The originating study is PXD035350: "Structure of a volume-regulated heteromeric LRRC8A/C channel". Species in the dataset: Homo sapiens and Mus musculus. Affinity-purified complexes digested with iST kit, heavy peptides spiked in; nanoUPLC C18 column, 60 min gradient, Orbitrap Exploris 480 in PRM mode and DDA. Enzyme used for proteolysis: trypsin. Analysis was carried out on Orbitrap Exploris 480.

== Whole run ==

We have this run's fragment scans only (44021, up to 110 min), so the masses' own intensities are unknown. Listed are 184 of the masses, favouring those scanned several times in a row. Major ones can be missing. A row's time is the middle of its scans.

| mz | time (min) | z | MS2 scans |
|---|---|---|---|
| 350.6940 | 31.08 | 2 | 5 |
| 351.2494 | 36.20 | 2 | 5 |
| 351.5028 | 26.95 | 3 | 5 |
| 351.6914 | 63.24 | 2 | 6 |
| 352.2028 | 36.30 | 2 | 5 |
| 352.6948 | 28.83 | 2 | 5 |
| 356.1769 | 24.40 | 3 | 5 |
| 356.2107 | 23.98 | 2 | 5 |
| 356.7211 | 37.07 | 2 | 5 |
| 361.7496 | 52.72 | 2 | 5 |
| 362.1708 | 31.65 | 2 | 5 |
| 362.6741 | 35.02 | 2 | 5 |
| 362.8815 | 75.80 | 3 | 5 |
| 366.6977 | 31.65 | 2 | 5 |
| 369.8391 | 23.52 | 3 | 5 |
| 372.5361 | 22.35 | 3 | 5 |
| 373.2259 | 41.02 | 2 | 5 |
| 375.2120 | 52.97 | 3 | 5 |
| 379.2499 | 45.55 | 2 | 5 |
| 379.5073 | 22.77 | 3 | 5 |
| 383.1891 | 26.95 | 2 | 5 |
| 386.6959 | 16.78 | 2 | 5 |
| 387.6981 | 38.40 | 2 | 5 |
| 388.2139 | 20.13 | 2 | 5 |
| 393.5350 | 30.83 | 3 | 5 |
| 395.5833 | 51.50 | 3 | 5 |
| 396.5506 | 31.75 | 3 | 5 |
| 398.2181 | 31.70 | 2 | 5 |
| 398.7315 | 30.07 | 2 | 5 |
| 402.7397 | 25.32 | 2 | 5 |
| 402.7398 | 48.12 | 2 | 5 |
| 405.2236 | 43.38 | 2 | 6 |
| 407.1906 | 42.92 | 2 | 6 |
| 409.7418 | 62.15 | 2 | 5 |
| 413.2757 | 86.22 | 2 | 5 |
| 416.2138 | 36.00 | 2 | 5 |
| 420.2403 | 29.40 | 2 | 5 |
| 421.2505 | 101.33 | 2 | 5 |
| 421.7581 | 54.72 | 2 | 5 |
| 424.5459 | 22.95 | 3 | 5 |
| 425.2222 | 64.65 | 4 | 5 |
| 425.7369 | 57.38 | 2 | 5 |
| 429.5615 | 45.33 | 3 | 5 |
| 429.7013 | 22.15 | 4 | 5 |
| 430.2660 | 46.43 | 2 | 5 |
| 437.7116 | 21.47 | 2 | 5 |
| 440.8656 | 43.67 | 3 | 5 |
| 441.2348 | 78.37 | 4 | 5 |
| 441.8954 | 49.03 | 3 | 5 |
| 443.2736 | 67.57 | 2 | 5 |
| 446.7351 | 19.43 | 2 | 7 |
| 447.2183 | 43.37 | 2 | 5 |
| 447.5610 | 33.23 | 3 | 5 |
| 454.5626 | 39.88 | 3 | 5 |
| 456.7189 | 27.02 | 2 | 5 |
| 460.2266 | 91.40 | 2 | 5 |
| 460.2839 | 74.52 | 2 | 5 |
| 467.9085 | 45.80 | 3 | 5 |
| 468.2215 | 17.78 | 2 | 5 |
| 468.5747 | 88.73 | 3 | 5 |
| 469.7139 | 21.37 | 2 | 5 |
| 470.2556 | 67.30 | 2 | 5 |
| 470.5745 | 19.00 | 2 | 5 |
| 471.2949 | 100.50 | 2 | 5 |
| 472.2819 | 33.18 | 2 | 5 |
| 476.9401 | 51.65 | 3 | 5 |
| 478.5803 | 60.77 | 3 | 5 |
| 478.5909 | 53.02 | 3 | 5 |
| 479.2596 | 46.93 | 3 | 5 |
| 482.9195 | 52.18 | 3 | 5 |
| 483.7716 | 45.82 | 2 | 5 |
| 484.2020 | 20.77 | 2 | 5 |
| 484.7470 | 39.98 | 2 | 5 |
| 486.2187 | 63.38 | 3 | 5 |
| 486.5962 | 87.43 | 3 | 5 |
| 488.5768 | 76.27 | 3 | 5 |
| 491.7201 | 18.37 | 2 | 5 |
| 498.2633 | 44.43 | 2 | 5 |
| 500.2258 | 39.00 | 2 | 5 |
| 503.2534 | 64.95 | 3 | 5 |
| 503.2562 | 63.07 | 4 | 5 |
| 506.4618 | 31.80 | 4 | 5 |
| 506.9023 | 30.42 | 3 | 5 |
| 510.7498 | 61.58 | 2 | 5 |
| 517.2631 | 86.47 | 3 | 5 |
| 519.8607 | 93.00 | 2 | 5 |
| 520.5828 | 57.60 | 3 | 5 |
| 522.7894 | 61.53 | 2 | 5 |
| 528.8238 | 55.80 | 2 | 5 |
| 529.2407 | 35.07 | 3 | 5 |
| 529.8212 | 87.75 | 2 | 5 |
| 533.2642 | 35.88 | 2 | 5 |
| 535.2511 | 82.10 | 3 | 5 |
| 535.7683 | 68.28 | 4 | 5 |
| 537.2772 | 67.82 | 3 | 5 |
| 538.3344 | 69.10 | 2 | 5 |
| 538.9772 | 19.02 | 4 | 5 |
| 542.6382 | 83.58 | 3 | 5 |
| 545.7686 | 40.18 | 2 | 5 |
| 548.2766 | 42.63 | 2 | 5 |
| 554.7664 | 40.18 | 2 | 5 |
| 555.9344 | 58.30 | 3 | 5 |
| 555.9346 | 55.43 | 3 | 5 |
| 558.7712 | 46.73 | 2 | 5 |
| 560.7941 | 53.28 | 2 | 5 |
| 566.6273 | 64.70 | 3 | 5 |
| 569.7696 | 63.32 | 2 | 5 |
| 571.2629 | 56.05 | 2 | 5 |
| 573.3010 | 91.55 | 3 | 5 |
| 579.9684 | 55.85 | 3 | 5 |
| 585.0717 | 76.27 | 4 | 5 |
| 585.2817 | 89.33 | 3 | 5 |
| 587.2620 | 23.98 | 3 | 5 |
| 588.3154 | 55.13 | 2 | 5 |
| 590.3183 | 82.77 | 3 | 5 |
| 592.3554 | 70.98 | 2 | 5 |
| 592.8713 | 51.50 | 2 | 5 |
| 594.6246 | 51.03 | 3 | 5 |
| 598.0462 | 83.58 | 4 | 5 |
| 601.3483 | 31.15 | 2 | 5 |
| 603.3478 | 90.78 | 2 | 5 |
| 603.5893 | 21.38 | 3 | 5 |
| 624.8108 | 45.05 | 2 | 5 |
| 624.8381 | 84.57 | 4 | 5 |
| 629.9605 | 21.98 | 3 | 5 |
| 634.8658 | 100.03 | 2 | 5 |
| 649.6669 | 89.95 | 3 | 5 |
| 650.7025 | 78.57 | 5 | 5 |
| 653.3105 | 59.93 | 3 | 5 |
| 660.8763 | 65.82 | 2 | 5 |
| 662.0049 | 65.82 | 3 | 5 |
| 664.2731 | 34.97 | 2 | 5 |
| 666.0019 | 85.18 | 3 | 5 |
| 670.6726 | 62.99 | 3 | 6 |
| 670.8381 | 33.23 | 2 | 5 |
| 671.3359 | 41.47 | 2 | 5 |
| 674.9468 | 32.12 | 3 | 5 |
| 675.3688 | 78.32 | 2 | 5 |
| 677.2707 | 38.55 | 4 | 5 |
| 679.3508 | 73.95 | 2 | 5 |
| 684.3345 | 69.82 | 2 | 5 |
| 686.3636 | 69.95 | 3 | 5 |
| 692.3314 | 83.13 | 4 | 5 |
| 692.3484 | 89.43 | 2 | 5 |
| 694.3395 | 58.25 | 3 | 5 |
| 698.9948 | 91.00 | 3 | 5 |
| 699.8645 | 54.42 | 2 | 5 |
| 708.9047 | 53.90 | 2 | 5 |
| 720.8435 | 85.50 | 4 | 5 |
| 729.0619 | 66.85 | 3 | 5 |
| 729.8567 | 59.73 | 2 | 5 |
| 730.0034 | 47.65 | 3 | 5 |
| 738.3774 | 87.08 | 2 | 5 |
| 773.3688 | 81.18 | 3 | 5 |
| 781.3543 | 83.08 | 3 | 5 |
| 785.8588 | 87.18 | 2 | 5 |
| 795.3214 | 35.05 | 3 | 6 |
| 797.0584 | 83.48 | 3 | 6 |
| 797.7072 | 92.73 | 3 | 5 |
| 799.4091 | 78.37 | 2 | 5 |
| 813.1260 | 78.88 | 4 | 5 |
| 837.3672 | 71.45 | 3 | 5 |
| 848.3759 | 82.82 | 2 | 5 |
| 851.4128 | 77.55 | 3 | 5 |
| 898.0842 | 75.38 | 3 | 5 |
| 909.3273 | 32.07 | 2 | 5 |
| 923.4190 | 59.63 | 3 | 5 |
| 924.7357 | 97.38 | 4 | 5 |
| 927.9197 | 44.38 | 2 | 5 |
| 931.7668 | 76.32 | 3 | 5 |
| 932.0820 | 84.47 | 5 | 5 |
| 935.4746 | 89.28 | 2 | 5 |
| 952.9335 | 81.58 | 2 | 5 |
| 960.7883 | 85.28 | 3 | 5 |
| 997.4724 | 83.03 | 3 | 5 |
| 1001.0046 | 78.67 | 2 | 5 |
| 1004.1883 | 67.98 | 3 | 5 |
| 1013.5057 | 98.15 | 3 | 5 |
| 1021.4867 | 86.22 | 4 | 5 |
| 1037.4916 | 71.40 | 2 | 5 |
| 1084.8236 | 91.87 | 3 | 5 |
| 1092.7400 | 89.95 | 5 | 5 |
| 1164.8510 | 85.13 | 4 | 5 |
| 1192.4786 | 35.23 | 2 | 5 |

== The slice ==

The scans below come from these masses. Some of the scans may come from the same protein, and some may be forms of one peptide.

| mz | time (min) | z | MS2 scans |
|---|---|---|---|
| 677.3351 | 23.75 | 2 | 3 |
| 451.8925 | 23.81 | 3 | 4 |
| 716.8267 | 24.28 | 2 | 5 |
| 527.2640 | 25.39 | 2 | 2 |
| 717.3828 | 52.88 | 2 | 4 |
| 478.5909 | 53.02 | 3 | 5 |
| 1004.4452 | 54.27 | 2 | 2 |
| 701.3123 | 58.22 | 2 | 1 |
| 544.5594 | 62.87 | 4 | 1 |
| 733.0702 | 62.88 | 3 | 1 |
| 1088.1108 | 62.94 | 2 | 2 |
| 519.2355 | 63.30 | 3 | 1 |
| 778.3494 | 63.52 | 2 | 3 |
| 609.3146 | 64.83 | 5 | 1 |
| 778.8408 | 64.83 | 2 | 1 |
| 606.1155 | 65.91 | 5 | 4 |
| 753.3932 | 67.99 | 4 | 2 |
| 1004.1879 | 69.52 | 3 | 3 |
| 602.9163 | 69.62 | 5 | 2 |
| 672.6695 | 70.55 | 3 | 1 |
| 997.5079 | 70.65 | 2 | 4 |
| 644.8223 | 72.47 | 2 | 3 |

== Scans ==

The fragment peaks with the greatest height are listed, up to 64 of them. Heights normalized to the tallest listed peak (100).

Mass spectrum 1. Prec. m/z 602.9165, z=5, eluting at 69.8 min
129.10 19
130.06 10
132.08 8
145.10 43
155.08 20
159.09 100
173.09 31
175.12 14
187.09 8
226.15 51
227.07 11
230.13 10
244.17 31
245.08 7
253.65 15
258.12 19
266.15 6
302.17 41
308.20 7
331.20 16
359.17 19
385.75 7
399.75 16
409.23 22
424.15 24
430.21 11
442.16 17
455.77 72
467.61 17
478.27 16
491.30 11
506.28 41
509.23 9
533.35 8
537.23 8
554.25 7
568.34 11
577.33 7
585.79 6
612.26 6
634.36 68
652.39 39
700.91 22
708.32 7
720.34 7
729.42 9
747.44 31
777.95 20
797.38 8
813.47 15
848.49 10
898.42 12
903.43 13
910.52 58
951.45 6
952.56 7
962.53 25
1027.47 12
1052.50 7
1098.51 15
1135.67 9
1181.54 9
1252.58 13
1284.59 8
Labelled peaks: a2+ 145.10, b2-H2O+ 155.08, imm(W) 159.09, b2+ 173.09, y1+ 175.12, internal PK 226.15, internal AW-CO 230.13, y4++ 253.65, internal AW 258.12, internal PPA 266.15, y5++ 302.17, internal PPL 308.20, b3+ 359.17, y3+ 409.23, b4+ 430.21, y8++ 455.77, y13+++ 467.61, internal PPAPK 491.30, y4+ 506.28, internal PKPPL 533.35, internal PPETE 554.25, y10++ 568.34, y12++ 652.39, y13++ 700.91, y14++ 729.42, y15++ 777.95, y7+ 813.47, b8+ 903.43, y8+ 910.52, y10+ 1135.67
Matches:
1. TAWAETSRPPETEPGPPAPKPPLPPPHR (confidence 0.99)
Protein: Protein PRRC2A (PRRC2A, P48634)
Probably mixed in: EDGGTLGVFSPK, charge 2, m/z 603.80; its peaks: y2+ 244.17, b2+ 245.08, y3+ 331.20, y4+ 478.27, y5+ 577.33, y6+ 634.36, y7+ 747.44, y8+ 848.49, y10+ 962.53

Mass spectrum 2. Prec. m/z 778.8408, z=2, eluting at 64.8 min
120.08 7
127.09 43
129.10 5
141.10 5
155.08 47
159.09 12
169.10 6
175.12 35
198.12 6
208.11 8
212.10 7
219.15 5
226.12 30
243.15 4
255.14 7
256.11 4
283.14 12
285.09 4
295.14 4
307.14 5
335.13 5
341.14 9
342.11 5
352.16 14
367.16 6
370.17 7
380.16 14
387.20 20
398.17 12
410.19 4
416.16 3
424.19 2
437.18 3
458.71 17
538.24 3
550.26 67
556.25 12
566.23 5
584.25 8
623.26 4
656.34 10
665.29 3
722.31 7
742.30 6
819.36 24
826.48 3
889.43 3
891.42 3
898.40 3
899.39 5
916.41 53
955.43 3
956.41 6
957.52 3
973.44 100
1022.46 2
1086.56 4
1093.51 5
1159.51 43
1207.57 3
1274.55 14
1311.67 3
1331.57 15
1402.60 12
Labelled peaks: a2+ 127.09, internal PA-CO 141.10, b2+ 155.08, imm(W) 159.09, internal PA 169.10, y1+ 175.12, a3+ 198.12, b3-H2O+ 208.11, b3+ 226.12, a4+ 255.14, b4+ 283.14, internal PAGN[Deamidated] 341.14, y3-NH3+ 370.17, b5-H2O+ 380.16, y3+ 387.20, b5+ 398.17, y7++ 410.19, internal GN[Deamidated]WG 416.16, y8++ 458.71, y4+ 550.26, a6+ 556.25, b6-H2O+ 566.23, b6+ 584.25, b7-H2O+ 623.26, y5+ 665.29, y6+ 722.31, y7+ 819.36, y8-H2O+ 898.40, y8-NH3+ 899.39, y8+ 916.41, y9-H2O+ 955.43, y9-NH3+ 956.41, y9+ 973.44, y10+ 1159.51, y11+ 1274.55, y12+ 1331.57, y13+ 1402.60
Matches:
1. GPAGN[Deamidated]WGPPGDYPDR (confidence 0.99)
Protein: Protein PRRC2A (PRRC2A, P48634)

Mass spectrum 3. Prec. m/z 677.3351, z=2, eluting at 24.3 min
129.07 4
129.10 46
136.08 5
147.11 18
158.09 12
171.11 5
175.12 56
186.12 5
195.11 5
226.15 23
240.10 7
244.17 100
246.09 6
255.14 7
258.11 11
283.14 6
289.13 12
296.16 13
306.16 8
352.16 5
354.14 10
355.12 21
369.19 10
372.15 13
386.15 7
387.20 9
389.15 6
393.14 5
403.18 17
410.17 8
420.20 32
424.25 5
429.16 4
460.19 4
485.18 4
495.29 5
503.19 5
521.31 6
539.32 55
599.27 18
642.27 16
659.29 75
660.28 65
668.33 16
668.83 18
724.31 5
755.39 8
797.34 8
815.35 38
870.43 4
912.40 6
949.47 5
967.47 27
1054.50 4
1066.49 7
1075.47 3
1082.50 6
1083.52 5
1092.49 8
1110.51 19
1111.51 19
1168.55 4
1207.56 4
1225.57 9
Labelled peaks: y1-H2O+ 129.10, y1+ 147.11, b2+ 186.12, internal PP 195.11, y2-H2O+ 226.15, y2+ 244.17, b3-NH3+ 283.14, internal PPT 296.16, b4-H2O+ 369.19, b4+ 387.20, y4-H2O+ 424.25, internal PN[Deamidated]SE 429.16, y5-H2O+ 521.31, y5+ 539.32, b6+ 599.27, parent-H2O++ 668.33, parent-H2O++ iso1 668.83, y7+ 755.39, b8-H2O+ 797.34, b8+ 815.35, y8+ 870.43, b9+ 912.40, y9-H2O+ 949.47, y9+ 967.47, y10+ 1054.50, b11-H2O+ 1092.49, b11+ 1110.51, b11+ iso1 1111.51, y11+ 1168.55, b12+ 1207.56, y12+ 1225.57
Matches:
1. KGNSPN[Deamidated]SEPPTPK (confidence 0.99)
Protein: Protein PRRC2A (PRRC2A, P48634)

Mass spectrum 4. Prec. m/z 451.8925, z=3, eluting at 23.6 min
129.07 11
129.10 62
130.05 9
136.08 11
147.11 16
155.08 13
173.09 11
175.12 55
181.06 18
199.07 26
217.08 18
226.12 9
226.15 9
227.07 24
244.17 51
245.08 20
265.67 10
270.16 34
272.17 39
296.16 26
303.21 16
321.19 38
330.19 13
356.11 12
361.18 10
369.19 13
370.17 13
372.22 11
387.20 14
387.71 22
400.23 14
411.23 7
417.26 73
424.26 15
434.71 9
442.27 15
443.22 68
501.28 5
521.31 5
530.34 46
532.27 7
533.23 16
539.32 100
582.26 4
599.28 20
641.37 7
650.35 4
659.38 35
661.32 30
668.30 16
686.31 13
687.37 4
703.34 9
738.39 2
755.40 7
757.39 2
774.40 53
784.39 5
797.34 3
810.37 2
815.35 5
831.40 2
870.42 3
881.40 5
The same neutral mass as scan 3, in a different charge state. The peaks in common include that scan's b4+, b6+, b8+, y1+, y2+, y5+, y7+ and y8+.
Labelled peaks: y1-H2O+ 129.10, y1+ 147.11, y2-H2O+ 226.15, y2+ 244.17, y5++ 270.16, a3+ 272.17, internal PPT 296.16, b4-H2O+ 369.19, b4-NH3+ 370.17, b4+ 387.20, y4-H2O+ 424.26, y4+ 442.27, y5-H2O+ 521.31, y5+ 539.32, b6-NH3+ 582.26, b6+ 599.28, y6-H2O+ 650.35, b7-H2O+ 668.30, b7+ 686.31, y7+ 755.40, b8-H2O+ 797.34, b8+ 815.35, y8+ 870.42
Matches:
1. KGNSPN[Deamidated]SEPPTPK (confidence 0.98)
Protein: Protein PRRC2A (PRRC2A, P48634)

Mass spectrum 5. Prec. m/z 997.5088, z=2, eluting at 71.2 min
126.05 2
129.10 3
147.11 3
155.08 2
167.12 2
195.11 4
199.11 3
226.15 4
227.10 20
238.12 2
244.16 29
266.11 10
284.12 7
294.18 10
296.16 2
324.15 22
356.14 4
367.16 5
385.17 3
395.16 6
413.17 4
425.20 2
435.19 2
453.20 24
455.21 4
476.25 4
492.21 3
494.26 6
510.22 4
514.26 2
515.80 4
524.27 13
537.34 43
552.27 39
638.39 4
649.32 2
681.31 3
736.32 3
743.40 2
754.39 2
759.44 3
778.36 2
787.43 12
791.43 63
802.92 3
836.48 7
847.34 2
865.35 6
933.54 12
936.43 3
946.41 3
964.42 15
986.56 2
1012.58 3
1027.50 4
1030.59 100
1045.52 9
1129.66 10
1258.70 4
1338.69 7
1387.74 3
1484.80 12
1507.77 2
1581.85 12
Labelled peaks: y1-H2O+ 129.10, y1+ 147.11, internal GP 155.08, internal PP-CO 167.12, internal PP 195.11, internal PT 199.11, y2-H2O+ 226.15, internal PE 227.10, y2+ 244.16, b3-H2O+ 266.11, b3+ 284.12, internal VPP 294.18, internal PPT 296.16, internal PEP 324.15, internal PEE 356.14, a4+ 385.17, b4-H2O+ 395.16, b4+ 413.17, internal EPPE 453.20, internal PEEV 455.21, b5-H2O+ 492.21, internal PPPTT 494.26, b5+ 510.22, y10++ 515.80, y5+ 537.34, internal PPEEV 552.27, y6+ 638.39, internal PPEEVP 649.32, b7+ 736.32, y15++ 791.43, y8+ 836.48, b8-H2O+ 847.34, b8+ 865.35, y9+ 933.54, a9+ 936.43, b9-H2O+ 946.41, b9+ 964.42, y10-H2O+ 1012.58, y10+ 1030.59, y11+ 1129.66, y12+ 1258.70, y13+ 1387.74, y14+ 1484.80, y15+ 1581.85
Matches:
1. EGPEPPEEVPPPTTPPVPK (confidence 0.99)
Protein: Protein PRRC2A (PRRC2A, P48634)

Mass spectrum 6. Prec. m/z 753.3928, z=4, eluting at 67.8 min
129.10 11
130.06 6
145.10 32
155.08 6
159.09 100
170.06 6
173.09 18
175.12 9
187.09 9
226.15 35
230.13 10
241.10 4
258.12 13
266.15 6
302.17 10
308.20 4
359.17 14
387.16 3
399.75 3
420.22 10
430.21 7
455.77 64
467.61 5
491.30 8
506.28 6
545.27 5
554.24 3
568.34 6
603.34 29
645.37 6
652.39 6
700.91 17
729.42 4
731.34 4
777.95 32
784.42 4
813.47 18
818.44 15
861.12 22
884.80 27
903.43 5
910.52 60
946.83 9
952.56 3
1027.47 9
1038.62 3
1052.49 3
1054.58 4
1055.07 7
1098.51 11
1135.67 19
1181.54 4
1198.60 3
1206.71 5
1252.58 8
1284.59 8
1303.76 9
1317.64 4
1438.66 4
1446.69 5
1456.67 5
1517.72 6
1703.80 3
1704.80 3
Same neutral mass as scan 1, in a different charge state, but 2 min earlier. Shared peaks include scan 1's y8++, y10+, y10++, y12++, y13++, y13+++, y14++ and y15++.
Labelled peaks: a2+ 145.10, b2-H2O+ 155.08, imm(W) 159.09, b2+ 173.09, y1+ 175.12, internal PK 226.15, internal AW-CO 230.13, internal AW 258.12, internal PPA 266.15, y5++ 302.17, internal PPL 308.20, b3+ 359.17, internal WAE 387.16, internal PGPPA 420.22, b4+ 430.21, y8++ 455.77, y13+++ 467.61, internal PPAPK 491.30, y4+ 506.28, internal PPETE 554.24, y10++ 568.34, y5+ 603.34, y12++ 652.39, y13++ 700.91, y14++ 729.42, y15++ 777.95, y22+++ 784.42, y7+ 813.47, y24+++ 861.12, y25+++ 884.80, b8+ 903.43, y8+ 910.52, y26+++ 946.83, y9+ 1038.62, y10+ 1135.67, y11+ 1206.71, y12+ 1303.76, b13-H2O+ 1438.66, b13+ 1456.67
Matches:
1. TAWAETSRPPETEPGPPAPKPPLPPPHR (confidence 0.99)
Protein: Protein PRRC2A (PRRC2A, P48634)

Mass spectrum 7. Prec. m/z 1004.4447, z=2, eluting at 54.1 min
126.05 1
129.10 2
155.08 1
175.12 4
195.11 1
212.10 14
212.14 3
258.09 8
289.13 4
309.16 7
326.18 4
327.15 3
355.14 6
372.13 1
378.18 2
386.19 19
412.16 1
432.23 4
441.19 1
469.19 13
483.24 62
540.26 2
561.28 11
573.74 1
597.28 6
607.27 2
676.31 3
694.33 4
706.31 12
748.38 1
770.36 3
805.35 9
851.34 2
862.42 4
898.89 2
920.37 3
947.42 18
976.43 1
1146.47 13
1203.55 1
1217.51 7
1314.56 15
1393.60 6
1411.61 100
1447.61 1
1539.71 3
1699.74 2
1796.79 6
Labelled peaks: internal GP 155.08, y1+ 175.12, internal PP 195.11, b3+ 212.10, internal PC[Carbamidomethyl] 258.09, internal C[Carbamidomethyl]K 289.13, b4+ 309.16, internal PPC[Carbamidomethyl] 355.14, internal PC[Carbamidomethyl]K 386.19, internal GPPC[Carbamidomethyl] 412.16, y3+ 432.23, a5+ 441.19, b5+ 469.19, internal PPC[Carbamidomethyl]K 483.24, y4+ 561.28, y9++ 573.74, b6+ 597.28, internal PPAPED 607.27, y5+ 676.31, b7+ 694.33, y12++ 706.31, y13++ 770.36, y6+ 805.35, b9+ 862.42, y15++ 898.89, y7+ 920.37, y16++ 947.42, y9+ 1146.47, b12+ 1203.55, y10+ 1217.51, y11+ 1314.56, y12-H2O+ 1393.60, y12+ 1411.61, b14+ 1447.61, y13+ 1539.71, y14+ 1699.74, y15+ 1796.79
Matches:
1. GGPPC[Carbamidomethyl]KPPAPEDEDEAWR (confidence 0.99)
Protein: Protein PRRC2A (PRRC2A, P48634)

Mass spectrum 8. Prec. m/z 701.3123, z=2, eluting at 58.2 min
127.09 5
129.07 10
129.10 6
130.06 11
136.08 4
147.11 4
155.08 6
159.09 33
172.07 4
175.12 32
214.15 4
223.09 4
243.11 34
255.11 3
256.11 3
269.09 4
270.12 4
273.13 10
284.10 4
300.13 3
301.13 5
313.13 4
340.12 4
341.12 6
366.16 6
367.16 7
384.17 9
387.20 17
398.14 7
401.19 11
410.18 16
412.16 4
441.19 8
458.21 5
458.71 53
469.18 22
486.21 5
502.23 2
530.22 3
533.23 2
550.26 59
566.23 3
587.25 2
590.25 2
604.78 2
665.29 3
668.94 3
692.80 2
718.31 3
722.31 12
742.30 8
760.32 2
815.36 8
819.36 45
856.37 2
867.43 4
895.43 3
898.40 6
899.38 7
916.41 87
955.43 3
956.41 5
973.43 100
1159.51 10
Compared with scan 2, this peptide measures about 155.06 Da lighter. Recurring here: that scan's y5+, y6+, y7+, y7++, y8+, y8++, y9+ and y10+. Shifted by that mass: that scan's b5+ to 243.11 (b3+ here).
Labelled peaks: internal GP-CO 127.09, b2+ 129.07, imm(Y) 136.08, internal GP 155.08, imm(W) 159.09, internal GN 172.07, y1+ 175.12, b3+ 243.11, internal NW-CO 273.13, internal NW 301.13, internal PPGD 367.16, y3+ 387.20, y7++ 410.18, b4-NH3+ 412.16, a5+ 458.21, y8++ 458.71, b5-NH3+ 469.18, b5+ 486.21, internal PPGDY 530.22, y4-NH3+ 533.23, y4+ 550.26, b6-NH3+ 566.23, y5+ 665.29, parent-NH3++ 692.80, y6+ 722.31, y7+ 819.36, y8-H2O+ 898.40, y8-NH3+ 899.38, y8+ 916.41, y9-H2O+ 955.43, y9-NH3+ 956.41, y9+ 973.43, y10+ 1159.51
Matches:
1. AGNWGPPGDYPDR (confidence 0.99)
Protein: Protein PRRC2A (PRRC2A, P48634)

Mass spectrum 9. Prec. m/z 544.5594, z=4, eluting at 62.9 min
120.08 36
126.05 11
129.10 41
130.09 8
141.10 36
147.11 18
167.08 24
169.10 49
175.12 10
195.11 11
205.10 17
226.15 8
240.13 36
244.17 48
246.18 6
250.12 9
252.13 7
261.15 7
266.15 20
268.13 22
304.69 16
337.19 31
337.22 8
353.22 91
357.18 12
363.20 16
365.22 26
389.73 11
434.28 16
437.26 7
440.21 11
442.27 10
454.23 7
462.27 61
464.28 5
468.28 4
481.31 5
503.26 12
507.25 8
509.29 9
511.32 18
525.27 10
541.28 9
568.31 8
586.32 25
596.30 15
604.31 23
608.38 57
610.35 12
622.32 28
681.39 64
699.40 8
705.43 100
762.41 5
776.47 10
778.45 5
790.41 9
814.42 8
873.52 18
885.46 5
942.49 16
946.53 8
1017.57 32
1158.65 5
Labelled peaks: y1-H2O+ 129.10, y1-NH3+ 130.09, internal PA-CO 141.10, y1+ 147.11, internal PA 169.10, internal PP 195.11, y2-H2O+ 226.15, internal PAA 240.13, y2+ 244.17, b5-H2O++ 261.15, internal APP 266.15, y6++ 304.69, internal PAAP 337.19, y7++ 353.22, internal APST 357.18, internal PAPP 363.20, internal PPAV 365.22, b8++ 389.73, y9++ 437.26, b4+ 442.27, internal PSTPA 454.23, internal PPPAV 462.27, b11++ 509.29, y5+ 511.32, internal PAAPST 525.27, y6+ 608.38, b6+ 610.35, b7+ 681.39, y7+ 705.43, y8+ 776.47, b8+ 778.45, y9+ 873.52, b10+ 946.53, b11+ 1017.57, y12+ 1158.65
Matches:
1. LKAEPAAPPAAPSTPAPPPAVPK (confidence 0.99)
Protein: Protein PRRC2A (PRRC2A, P48634)

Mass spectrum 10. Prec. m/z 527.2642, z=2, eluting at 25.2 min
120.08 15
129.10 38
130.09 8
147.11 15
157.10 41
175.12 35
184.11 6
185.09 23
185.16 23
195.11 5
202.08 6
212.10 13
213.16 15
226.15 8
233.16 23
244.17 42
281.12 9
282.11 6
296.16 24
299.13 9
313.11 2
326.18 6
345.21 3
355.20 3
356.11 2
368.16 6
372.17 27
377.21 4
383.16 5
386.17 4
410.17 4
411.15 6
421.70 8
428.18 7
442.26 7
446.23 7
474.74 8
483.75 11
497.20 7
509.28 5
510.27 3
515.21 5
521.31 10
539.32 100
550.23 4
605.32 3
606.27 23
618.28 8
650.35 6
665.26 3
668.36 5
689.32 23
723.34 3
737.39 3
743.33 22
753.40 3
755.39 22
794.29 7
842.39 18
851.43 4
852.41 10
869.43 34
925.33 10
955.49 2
Against scan 3, the neutral mass is about 300.14 Da lighter. Shared peaks include that scan's y1+, y2+, y5+ and y7+. Shifted by that mass: scan 3's b6+ to 299.13 (b3+ here), b8+ to 515.21 (b5+ here).
Labelled peaks: y1-H2O+ 129.10, y1-NH3+ 130.09, y1+ 147.11, a2+ 157.10, internal PN-CO 184.11, b2+ 185.09, internal PP 195.11, internal NS 202.08, internal PN 212.10, y2-H2O+ 226.15, y2+ 244.17, b3-H2O+ 281.12, b3-NH3+ 282.11, internal PPT 296.16, b3+ 299.13, y3+ 345.21, b4-H2O+ 368.16, b4+ 386.17, internal PNSE 428.18, y4+ 442.26, y9-H2O++ 474.74, y9++ 483.75, b5-H2O+ 497.20, b5+ 515.21, y5-H2O+ 521.31, y5+ 539.32, y6-H2O+ 650.35, y6+ 668.36, y7-H2O+ 737.39, y7+ 755.39, y8-H2O+ 851.43, y8-NH3+ 852.41, y8+ 869.43
Matches:
1. SPNSEPPTPK (confidence 0.99)
Protein: Protein PRRC2A (PRRC2A, P48634)

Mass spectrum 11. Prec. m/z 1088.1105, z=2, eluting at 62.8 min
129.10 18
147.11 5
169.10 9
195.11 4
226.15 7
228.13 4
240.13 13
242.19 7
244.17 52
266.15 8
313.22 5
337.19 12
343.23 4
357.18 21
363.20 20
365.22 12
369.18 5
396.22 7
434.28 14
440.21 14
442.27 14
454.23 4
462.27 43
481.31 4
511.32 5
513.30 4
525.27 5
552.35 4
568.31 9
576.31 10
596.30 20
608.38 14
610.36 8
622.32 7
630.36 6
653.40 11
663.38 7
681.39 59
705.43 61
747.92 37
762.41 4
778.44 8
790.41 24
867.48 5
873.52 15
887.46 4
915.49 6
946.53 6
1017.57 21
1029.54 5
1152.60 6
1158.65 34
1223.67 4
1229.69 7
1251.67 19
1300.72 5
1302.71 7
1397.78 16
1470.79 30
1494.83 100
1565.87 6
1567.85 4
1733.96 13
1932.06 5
Same neutral mass as scan 9, in a different charge state and at about the same time. Recurring here: that scan's b11+, y1+, y2+, y5+, y6+, y7+, y9+ and y12+.
Labelled peaks: y1-H2O+ 129.10, y1+ 147.11, internal PA 169.10, internal PP 195.11, y2-H2O+ 226.15, internal PAA 240.13, b2+ 242.19, y2+ 244.17, internal APP 266.15, b3+ 313.22, internal PAAP 337.19, y3+ 343.23, internal APST 357.18, internal PAPP 363.20, internal PPAV 365.22, internal AEPA 369.18, b4+ 442.27, internal PSTPA 454.23, internal PPPAV 462.27, y5+ 511.32, internal PAAPST 525.27, y6+ 608.38, b6+ 610.36, a7+ 653.40, b7-H2O+ 663.38, b7+ 681.39, y7+ 705.43, y16++ 747.92, b8+ 778.44, y19++ 867.48, y9+ 873.52, b10+ 946.53, b11+ 1017.57, y12+ 1158.65, y13+ 1229.69, y14+ 1300.72, b14+ 1302.71, y15+ 1397.78, b16+ 1470.79, y16+ 1494.83, y17+ 1565.87, b17+ 1567.85, y19+ 1733.96, b21+ 1932.06
Matches:
1. LKAEPAAPPAAPSTPAPPPAVPK (confidence 0.99)
Protein: Protein PRRC2A (PRRC2A, P48634)

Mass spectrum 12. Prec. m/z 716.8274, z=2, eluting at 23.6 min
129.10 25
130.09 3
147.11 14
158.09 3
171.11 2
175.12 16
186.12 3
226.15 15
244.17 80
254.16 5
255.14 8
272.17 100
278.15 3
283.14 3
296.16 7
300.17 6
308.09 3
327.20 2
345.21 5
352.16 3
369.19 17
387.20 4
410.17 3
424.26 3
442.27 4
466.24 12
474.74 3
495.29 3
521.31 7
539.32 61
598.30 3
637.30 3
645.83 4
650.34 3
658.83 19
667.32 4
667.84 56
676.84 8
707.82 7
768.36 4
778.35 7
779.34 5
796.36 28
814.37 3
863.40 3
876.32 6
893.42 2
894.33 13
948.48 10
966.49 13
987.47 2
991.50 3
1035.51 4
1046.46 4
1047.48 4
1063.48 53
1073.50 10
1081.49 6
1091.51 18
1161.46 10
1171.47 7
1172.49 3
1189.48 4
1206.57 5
Against scan 4, this peptide measures about 78.98 Da heavier. Recurring here: that scan's y1+, y2+, y4+ and y5+. Moved by the same mass: that scan's b8+ to 894.33.
Labelled peaks: y1-H2O+ 129.10, y1-NH3+ 130.09, y1+ 147.11, b2+ 186.12, y2-H2O+ 226.15, y2+ 244.17, a3+ 272.17, internal PPT-H2O 278.15, b3-NH3+ 283.14, internal PPT 296.16, b3+ 300.17, y3-H2O+ 327.20, y3+ 345.21, b4-H3PO4+ 369.19, y4-H2O+ 424.26, y4+ 442.27, b5-H3PO4+ 466.24, y9-H2O++ 474.74, y5-H2O+ 521.31, y5+ 539.32, b7-H3PO4+ 667.32, parent-H3PO4++ 667.84, parent-H2O++ 707.82, b8-H3PO4+ 796.36, b8-H2O+ 876.32, b9-H3PO4+ 893.42, b8+ 894.33, y9-H2O+ 948.48, y9+ 966.49, y10-H3PO4+ 1035.51, b11-H3PO4+ 1091.51, b11-H2O+ 1171.47, b11+ 1189.48, y12-H3PO4+ 1206.57
Matches:
1. KGNS[Phospho]PNSEPPTPK (confidence 0.70)
2. KGNSPNS[Phospho]EPPTPK (confidence 0.25)
Localization is not certain.
Protein: Protein PRRC2A (PRRC2A, P48634)

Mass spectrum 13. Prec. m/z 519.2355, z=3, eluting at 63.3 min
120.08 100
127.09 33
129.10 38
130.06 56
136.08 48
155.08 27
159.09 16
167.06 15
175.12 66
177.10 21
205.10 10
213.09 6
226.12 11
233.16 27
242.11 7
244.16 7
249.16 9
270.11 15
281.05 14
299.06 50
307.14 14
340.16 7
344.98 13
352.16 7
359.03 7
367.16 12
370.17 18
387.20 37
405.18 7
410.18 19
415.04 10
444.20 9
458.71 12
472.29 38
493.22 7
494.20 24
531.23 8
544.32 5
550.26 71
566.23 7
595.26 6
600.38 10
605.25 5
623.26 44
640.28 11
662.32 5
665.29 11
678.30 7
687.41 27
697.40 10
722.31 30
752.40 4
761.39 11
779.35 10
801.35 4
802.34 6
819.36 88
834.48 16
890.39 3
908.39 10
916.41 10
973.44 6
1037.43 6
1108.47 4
Compared with scan 2, the neutral mass is about 0.98 Da lighter. Shared peaks include that scan's y4+, y5+, y6+, y7+, y7++, y8+, y8++ and y9+.
Labelled peaks: a2+ 127.09, imm(Y) 136.08, b2+ 155.08, imm(W) 159.09, y1+ 175.12, internal PD 213.09, b3+ 226.12, internal PGD 270.11, internal PAGN 340.16, internal PPGD 367.16, y3-NH3+ 370.17, y3+ 387.20, y7++ 410.18, y12+++ 444.20, y8++ 458.71, y4+ 550.26, b6-NH3+ 566.23, b7-NH3+ 623.26, b7+ 640.28, y5+ 665.29, y6+ 722.31, y7-H2O+ 801.35, y7-NH3+ 802.34, y7+ 819.36, y8+ 916.41, y9+ 973.44
Matches:
1. GPAGNWGPPGDYPDR (confidence 0.99)
Protein: Protein PRRC2A (PRRC2A, P48634)

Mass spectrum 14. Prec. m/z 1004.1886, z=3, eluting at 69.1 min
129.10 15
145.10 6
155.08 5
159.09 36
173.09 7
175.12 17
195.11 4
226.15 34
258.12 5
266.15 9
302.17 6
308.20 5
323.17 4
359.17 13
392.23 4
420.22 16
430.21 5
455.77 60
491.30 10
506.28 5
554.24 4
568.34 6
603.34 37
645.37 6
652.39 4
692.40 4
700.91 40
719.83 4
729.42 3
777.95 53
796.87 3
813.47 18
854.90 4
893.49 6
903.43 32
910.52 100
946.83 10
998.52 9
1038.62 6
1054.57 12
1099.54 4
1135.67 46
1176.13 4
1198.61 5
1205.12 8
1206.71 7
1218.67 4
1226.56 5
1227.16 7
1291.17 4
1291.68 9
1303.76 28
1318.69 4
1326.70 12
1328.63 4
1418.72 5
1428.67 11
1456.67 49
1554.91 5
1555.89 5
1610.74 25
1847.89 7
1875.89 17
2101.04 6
The same neutral mass as scan 6, at another charge. The peaks in common include scan 6's y10++, y11+, y12+, y12++, y13++, y14++, y15++ and y26+++.
Labelled peaks: a2+ 145.10, b2-H2O+ 155.08, imm(W) 159.09, b2+ 173.09, y1+ 175.12, internal PP 195.11, internal PK 226.15, internal AW 258.12, internal PPA 266.15, y5++ 302.17, internal PPL 308.20, internal GPPA 323.17, b3+ 359.17, internal PGPPA 420.22, b4+ 430.21, y8++ 455.77, internal PPAPK 491.30, y4+ 506.28, internal PPETE 554.24, y10++ 568.34, y5+ 603.34, y12++ 652.39, y13-NH3++ 692.40, y13++ 700.91, b13-H2O++ 719.83, y14++ 729.42, y15++ 777.95, b15-H2O++ 796.87, y7+ 813.47, y8-NH3+ 893.49, b8+ 903.43, y8+ 910.52, y26+++ 946.83, parent-NH3+++ 998.52, y9+ 1038.62, y20++ 1054.57, b21++ 1099.54, y10+ 1135.67, y22++ 1176.13, y11+ 1206.71, y24++ 1291.17, y24++ iso1 1291.68, y12+ 1303.76, y25++ 1326.70, b27++ 1418.72, a13+ 1428.67, b13+ 1456.67, b15+ 1610.74, a18+ 1847.89, b18+ 1875.89, b20+ 2101.04
Matches:
1. TAWAETSRPPETEPGPPAPKPPLPPPHR (confidence 0.99)
Protein: Protein PRRC2A (PRRC2A, P48634)

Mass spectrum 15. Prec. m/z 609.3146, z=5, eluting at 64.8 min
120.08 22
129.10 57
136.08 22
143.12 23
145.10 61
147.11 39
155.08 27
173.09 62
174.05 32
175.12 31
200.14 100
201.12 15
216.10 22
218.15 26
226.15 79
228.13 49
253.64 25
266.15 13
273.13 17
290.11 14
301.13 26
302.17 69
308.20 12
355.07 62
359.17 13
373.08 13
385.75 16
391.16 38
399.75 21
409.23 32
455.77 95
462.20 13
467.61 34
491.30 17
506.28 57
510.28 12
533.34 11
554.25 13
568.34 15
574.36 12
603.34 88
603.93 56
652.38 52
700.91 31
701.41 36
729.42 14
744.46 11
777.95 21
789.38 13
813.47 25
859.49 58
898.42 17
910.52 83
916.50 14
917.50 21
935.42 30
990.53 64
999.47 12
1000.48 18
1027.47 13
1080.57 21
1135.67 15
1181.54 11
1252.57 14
Against scan 1, this peptide measures about 31.99 Da heavier. The peaks in common include scan 1's y8++, y10+, y10++, y12++, y13++, y13+++, y14++ and y15++. Moved by the same mass: that scan's b3+ to 391.16, b4+ to 462.20, b8+ to 935.42.
Labelled peaks: a2+ 145.10, b2-H2O+ 155.08, b2+ 173.09, y1+ 175.12, internal PK 226.15, y4++ 253.64, internal PPA 266.15, internal AW[Dioxidation] 290.11, y5++ 302.17, internal PPL 308.20, b3+ 391.16, y3+ 409.23, y8++ 455.77, b4+ 462.20, y13+++ 467.61, internal PPAPK 491.30, y4+ 506.28, internal PKPPL 533.34, internal PPETE 554.25, y10++ 568.34, y5+ 603.34, y12++ 652.38, y13++ 700.91, y13++ iso1 701.41, y14++ 729.42, y15++ 777.95, y7+ 813.47, y8+ 910.52, b8+ 935.42, y10+ 1135.67
Matches:
1. TAW[Dioxidation]AETSRPPETEPGPPAPKPPLPPPHR (confidence 0.90)
Protein: Protein PRRC2A (PRRC2A, P48634)

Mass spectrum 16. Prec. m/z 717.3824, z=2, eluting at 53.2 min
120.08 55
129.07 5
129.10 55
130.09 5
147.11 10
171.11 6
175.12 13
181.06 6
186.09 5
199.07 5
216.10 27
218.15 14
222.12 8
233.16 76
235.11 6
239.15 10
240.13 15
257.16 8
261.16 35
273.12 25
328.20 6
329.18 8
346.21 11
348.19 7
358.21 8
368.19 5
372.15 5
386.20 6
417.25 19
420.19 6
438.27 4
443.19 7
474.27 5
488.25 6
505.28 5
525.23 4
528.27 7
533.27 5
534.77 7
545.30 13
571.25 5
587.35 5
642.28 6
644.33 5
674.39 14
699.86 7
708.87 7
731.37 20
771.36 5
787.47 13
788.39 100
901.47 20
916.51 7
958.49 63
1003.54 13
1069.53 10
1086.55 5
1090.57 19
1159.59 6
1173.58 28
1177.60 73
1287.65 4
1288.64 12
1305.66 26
Labelled peaks: y1+ 175.12, b2-H2O+ 239.15, b2-NH3+ 240.13, b2+ 257.16, y6-NH3++ 329.18, y3-NH3+ 386.20, y4+ 474.27, y5+ 587.35, y12-H2O++ 644.33, parent-NH3++ 708.87, y7+ 787.47, y8+ 916.51, y9+ 1003.54, y10+ 1090.57, y11-H2O+ 1159.59, y11+ 1177.60, y12-H2O+ 1287.65, y12-NH3+ 1288.64, y12+ 1305.66
Matches:
1. KQSSSEISLAVER (confidence 0.99)
Protein: Protein PRRC2A (PRRC2A, P48634)
Probably mixed in: LFSQGIGGEQAQAK, charge 2, m/z 717.37; its peaks: y1+ 147.11, y2+ 218.15, b2+ 261.16, y3+ 346.21, b3+ 348.19, y4+ 417.25, b5+ 533.27, y5+ 545.30, y7+ 731.37, y8+ 788.39, y9+ 901.47, y10+ 958.49, y11+ 1086.55, y12+ 1173.58

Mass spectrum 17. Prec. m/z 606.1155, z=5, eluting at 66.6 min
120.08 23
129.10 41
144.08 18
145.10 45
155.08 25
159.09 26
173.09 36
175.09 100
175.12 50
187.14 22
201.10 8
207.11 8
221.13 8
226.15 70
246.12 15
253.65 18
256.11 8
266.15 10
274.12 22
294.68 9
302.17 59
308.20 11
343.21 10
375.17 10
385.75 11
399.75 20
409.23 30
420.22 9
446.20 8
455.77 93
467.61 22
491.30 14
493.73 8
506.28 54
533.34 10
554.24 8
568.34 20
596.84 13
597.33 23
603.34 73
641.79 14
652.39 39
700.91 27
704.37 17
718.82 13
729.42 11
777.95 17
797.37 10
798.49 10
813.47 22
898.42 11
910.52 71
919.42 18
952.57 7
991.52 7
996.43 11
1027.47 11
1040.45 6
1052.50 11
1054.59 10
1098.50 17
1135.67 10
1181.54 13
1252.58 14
Against scan 1, the neutral mass is about 15.99 Da heavier. Recurring here: scan 1's y8++, y10+, y10++, y12++, y13++, y13+++, y14++ and y15++. Shifted by that mass: scan 1's b3+ to 375.17, b4+ to 446.20, b8+ to 919.42.
Labelled peaks: a2+ 145.10, b2-H2O+ 155.08, imm(W) 159.09, b2+ 173.09, y1+ 175.12, internal PK 226.15, internal AW[Oxidation]-CO 246.12, y4++ 253.65, internal PPA 266.15, internal AW[Oxidation] 274.12, y5++ 302.17, internal PPL 308.20, b3+ 375.17, y3+ 409.23, internal PGPPA 420.22, b4+ 446.20, y8++ 455.77, y13+++ 467.61, internal PPAPK 491.30, y4+ 506.28, internal PKPPL 533.34, internal PPETE 554.24, y10++ 568.34, y5+ 603.34, y12++ 652.39, y13++ 700.91, y14++ 729.42, y15++ 777.95, y7+ 813.47, y8+ 910.52, b8+ 919.42, y10+ 1135.67
Matches:
1. TAW[Oxidation]AETSRPPETEPGPPAPKPPLPPPHR (confidence 0.90)
Protein: Protein PRRC2A (PRRC2A, P48634)

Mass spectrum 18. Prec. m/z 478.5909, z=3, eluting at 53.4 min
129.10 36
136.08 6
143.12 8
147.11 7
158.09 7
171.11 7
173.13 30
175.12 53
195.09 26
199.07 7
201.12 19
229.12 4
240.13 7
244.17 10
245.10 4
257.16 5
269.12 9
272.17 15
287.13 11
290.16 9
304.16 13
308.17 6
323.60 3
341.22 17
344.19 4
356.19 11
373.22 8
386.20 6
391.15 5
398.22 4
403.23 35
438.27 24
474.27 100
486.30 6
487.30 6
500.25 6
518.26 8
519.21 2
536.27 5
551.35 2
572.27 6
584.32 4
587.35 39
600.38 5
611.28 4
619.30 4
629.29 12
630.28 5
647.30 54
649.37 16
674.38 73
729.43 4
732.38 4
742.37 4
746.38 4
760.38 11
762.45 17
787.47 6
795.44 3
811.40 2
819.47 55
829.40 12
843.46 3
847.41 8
The same neutral mass as scan 16, at another charge and at about the same time. Shared peaks include scan 16's b2+, y1+, y4+, y5+ and y7+.
Labelled peaks: internal AV-CO 143.12, y1-NH3+ 158.09, internal AV 171.11, internal IS-CO 173.13, y1+ 175.12, internal IS 201.12, internal VE 229.12, b2-NH3+ 240.13, b2+ 257.16, y2-NH3+ 287.13, y2+ 304.16, b3+ 344.19, y3-NH3+ 386.20, internal SSSE 391.15, y3+ 403.23, y4+ 474.27, b5-H2O+ 500.25, b5+ 518.26, y5+ 587.35, a6+ 619.30, b6-H2O+ 629.29, b6+ 647.30, y6+ 674.38, a7+ 732.38, b7-H2O+ 742.37, b7+ 760.38, y7+ 787.47, b8-H2O+ 829.40, b8+ 847.41
Matches:
1. KQSSSEISLAVER (confidence 0.99)
Protein: Protein PRRC2A (PRRC2A, P48634)
Probably mixed in: HGLYLPTR, charge 2, m/z 478.77; its peaks: b2+ 195.09, b3+ 308.17, y3+ 373.22, y4+ 486.30, b5+ 584.32, y5+ 649.37, y6+ 762.45, y7+ 819.47

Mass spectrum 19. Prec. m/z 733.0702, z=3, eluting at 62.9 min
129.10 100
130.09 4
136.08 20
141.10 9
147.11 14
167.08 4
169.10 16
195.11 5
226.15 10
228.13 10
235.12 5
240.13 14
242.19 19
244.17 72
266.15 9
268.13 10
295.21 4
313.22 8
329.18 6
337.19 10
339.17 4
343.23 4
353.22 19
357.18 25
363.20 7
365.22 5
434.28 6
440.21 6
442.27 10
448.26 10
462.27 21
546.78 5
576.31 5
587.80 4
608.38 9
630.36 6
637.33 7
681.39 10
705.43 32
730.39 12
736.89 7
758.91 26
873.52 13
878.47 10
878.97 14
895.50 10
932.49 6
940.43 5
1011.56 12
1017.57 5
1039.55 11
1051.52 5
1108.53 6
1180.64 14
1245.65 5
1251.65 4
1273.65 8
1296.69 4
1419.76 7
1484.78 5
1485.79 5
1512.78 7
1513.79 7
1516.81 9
Labelled peaks: nothing assigned
Matches: no reliable match

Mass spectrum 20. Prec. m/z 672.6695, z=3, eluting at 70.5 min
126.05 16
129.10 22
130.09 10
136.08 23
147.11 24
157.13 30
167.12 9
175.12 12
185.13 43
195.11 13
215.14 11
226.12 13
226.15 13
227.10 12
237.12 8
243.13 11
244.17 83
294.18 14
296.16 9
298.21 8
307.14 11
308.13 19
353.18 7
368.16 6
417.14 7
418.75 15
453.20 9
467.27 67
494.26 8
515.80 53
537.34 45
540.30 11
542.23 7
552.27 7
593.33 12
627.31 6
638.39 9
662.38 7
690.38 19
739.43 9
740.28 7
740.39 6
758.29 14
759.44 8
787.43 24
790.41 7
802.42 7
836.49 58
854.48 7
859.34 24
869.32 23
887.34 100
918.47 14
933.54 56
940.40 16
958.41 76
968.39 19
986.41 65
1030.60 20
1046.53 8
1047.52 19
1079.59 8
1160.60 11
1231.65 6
Compared with scan 5, this peptide measures about 21.98 Da heavier. Shared peaks include scan 5's y1+, y2+, y5+, y6+, y8+, y9+, y10+ and y10++. Moved by the same mass, divided by the ion's charge: scan 5's b7+ to 758.29, b8+ to 887.34, b9+ to 986.41, y15++ to 802.42.
Labelled peaks: y1-H2O+ 129.10, y1-NH3+ 130.09, y1+ 147.11, internal PP-CO 167.12, internal PP 195.11, y2-H2O+ 226.15, internal PE 227.10, y2+ 244.17, internal VPP 294.18, internal PPT 296.16, y8++ 418.75, y9++ 467.27, internal PPPTT 494.26, y10++ 515.80, y5+ 537.34, internal PTTPPV 593.33, y6+ 638.39, y7+ 739.43, b7-H2O+ 740.28, b7+ 758.29, y15++ 802.42, y8+ 836.49, a8+ 859.34, b8-H2O+ 869.32, b8+ 887.34, y9+ 933.54, a9+ 958.41, b9-H2O+ 968.39, b9+ 986.41, y10+ 1030.60
Matches:
1. EGPEPPEEVPPPTTPPVPK with a sodium ion in place of a proton (+21.982 Da) (unlocalised) (confidence 0.90)
Protein: Protein PRRC2A (PRRC2A, P48634)

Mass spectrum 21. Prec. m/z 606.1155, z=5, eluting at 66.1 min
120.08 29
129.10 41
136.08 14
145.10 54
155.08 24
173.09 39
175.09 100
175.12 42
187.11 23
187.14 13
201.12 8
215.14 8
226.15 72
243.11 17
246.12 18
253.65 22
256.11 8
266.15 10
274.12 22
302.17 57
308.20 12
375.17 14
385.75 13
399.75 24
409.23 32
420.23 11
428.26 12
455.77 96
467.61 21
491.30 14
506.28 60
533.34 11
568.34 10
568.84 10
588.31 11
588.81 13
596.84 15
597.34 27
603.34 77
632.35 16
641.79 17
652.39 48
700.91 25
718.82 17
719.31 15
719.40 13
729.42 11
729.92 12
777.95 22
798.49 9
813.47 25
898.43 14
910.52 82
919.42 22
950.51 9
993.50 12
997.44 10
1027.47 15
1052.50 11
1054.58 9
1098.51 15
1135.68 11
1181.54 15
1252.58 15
The same precursor as scan 17 and at about the same time. Shared peaks include scan 17's y8++, y10+, y10++, y12++, y13++, y13+++, y14++ and y15++.
Labelled peaks: a2+ 145.10, b2-H2O+ 155.08, b2+ 173.09, y1+ 175.12, internal PK 226.15, internal AW[Oxidation]-CO 246.12, y4++ 253.65, internal PPA 266.15, internal AW[Oxidation] 274.12, y5++ 302.17, internal PPL 308.20, b3+ 375.17, y3+ 409.23, internal PGPPA 420.23, y8++ 455.77, y13+++ 467.61, internal PPAPK 491.30, y4+ 506.28, internal PKPPL 533.34, y10++ 568.34, y10++ iso1 568.84, y5+ 603.34, y12++ 652.39, y13++ 700.91, y14++ 729.42, y14++ iso1 729.92, y15++ 777.95, y7+ 813.47, y8+ 910.52, b8+ 919.42, y10+ 1135.68
Matches:
1. TAW[Oxidation]AETSRPPETEPGPPAPKPPLPPPHR (confidence 0.90)
Protein: Protein PRRC2A (PRRC2A, P48634)

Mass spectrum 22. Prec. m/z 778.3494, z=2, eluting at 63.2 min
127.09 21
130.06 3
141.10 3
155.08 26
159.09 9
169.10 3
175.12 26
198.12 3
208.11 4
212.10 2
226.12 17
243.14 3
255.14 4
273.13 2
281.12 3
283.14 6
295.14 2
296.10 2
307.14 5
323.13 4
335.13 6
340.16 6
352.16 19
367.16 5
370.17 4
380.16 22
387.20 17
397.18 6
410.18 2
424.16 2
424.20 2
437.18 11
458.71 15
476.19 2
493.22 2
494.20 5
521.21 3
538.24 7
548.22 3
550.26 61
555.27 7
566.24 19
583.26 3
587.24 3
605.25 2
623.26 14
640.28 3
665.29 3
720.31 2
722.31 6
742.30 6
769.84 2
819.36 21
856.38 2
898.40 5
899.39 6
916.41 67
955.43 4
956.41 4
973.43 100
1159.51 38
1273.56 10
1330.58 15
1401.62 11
Same neutral mass as scan 13, in a different charge state and at about the same time. Shared peaks include that scan's y4+, y5+, y6+, y7+, y7++, y8+, y8++ and y9+.
Labelled peaks: a2+ 127.09, internal PA-CO 141.10, b2+ 155.08, imm(W) 159.09, internal PA 169.10, y1+ 175.12, a3+ 198.12, b3-H2O+ 208.11, b3+ 226.12, a4+ 255.14, b4+ 283.14, internal PAGN 340.16, internal PPGD 367.16, y3-NH3+ 370.17, b5-NH3+ 380.16, y3+ 387.20, b5+ 397.18, y7++ 410.18, y8++ 458.71, y4+ 550.26, a6+ 555.27, b6-NH3+ 566.24, b6+ 583.26, b7-NH3+ 623.26, b7+ 640.28, y5+ 665.29, b8-NH3+ 720.31, y6+ 722.31, parent-NH3++ 769.84, y7+ 819.36, y8-H2O+ 898.40, y8-NH3+ 899.39, y8+ 916.41, y9-H2O+ 955.43, y9-NH3+ 956.41, y9+ 973.43, y10+ 1159.51, y11+ 1273.56, y12+ 1330.58, y13+ 1401.62
Matches:
1. GPAGNWGPPGDYPDR (confidence 0.99)
Protein: Protein PRRC2A (PRRC2A, P48634)

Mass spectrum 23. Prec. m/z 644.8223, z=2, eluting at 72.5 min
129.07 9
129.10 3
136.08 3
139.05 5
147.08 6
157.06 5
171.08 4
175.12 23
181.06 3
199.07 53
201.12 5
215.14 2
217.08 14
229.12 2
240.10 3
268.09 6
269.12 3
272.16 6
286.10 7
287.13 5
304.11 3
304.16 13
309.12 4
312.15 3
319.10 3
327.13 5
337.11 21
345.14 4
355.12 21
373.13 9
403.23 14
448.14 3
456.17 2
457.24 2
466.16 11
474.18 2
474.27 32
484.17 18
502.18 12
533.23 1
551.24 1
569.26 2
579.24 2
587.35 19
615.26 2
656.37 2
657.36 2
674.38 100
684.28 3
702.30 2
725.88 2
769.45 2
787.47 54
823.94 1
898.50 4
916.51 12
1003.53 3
Compared with scan 16, this peptide measures about 145.12 Da lighter. Recurring here: scan 16's y1+, y4+, y5+, y7+, y8+ and y9+.
Labelled peaks: a2+ 171.08, y1+ 175.12, b2-H2O+ 181.06, b2+ 199.07, internal IS 201.12, internal SE 217.08, internal VE 229.12, b3-H2O+ 268.09, internal SLA 272.16, b3+ 286.10, y2-NH3+ 287.13, internal SSE 304.11, y2+ 304.16, a4+ 345.14, b4-H2O+ 355.12, b4+ 373.13, y3+ 403.23, y4-NH3+ 457.24, a5+ 474.18, y4+ 474.27, b5-H2O+ 484.17, b5+ 502.18, y5+ 587.35, b6+ 615.26, y6-H2O+ 656.37, y6-NH3+ 657.36, y6+ 674.38, b7-H2O+ 684.28, b7+ 702.30, y7-H2O+ 769.45, y7+ 787.47, y8-H2O+ 898.50, y8+ 916.51, y9+ 1003.53
Matches:
1. [Gln->pyro-Glu]-QSSSEISLAVER (confidence 0.99)
Protein: Protein PRRC2A (PRRC2A, P48634)

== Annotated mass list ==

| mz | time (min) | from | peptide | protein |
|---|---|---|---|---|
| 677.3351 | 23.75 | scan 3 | KGNSPN[Deamidated]SEPPTPK | PRRC2A |
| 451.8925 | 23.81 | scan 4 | KGNSPN[Deamidated]SEPPTPK | PRRC2A |
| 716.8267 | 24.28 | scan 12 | KGNS[Phospho]PNSEPPTPK (site uncertain) | PRRC2A |
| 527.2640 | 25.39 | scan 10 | SPNSEPPTPK | PRRC2A |
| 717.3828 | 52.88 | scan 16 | KQSSSEISLAVER | PRRC2A |
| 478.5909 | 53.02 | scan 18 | KQSSSEISLAVER | PRRC2A |
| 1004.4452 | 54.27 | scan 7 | GGPPC[Carbamidomethyl]KPPAPEDEDEAWR | PRRC2A |
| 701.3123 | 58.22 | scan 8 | AGNWGPPGDYPDR | PRRC2A |
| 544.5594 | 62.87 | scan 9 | LKAEPAAPPAAPSTPAPPPAVPK | PRRC2A |
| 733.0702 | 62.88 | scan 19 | no label | - |
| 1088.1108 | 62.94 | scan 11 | LKAEPAAPPAAPSTPAPPPAVPK | PRRC2A |
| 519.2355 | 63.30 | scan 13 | GPAGNWGPPGDYPDR | PRRC2A |
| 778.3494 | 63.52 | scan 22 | GPAGNWGPPGDYPDR | PRRC2A |
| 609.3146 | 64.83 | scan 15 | TAW[Dioxidation]AETSRPPETEPGPPAPKPPLPPPHR | PRRC2A |
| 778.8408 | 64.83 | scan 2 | GPAGN[Deamidated]WGPPGDYPDR | PRRC2A |
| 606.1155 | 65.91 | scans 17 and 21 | TAW[Oxidation]AETSRPPETEPGPPAPKPPLPPPHR | PRRC2A |
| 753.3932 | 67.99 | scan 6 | TAWAETSRPPETEPGPPAPKPPLPPPHR | PRRC2A |
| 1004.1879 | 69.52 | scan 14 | TAWAETSRPPETEPGPPAPKPPLPPPHR | PRRC2A |
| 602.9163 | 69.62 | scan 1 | TAWAETSRPPETEPGPPAPKPPLPPPHR | PRRC2A |
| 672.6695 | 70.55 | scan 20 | EGPEPPEEVPPPTTPPVPK with a sodium ion in place of a proton (+21.982 Da) (unlocalised) | PRRC2A |
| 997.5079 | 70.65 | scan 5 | EGPEPPEEVPPPTTPPVPK | PRRC2A |
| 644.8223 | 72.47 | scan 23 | [Gln->pyro-Glu]-QSSSEISLAVER | PRRC2A |

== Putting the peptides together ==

- Scans 1, 2, 3, 4, 5, 6, 7, 8, 9, 10, 11, 12, 13, 14, 15, 16, 17, 18, 20, 21, 22 and 23: 10 peptides of Protein PRRC2A (PRRC2A, P48634). These scans cover residues 377-450, 454-466, 504-526 and 597-615 of its 2157 residues.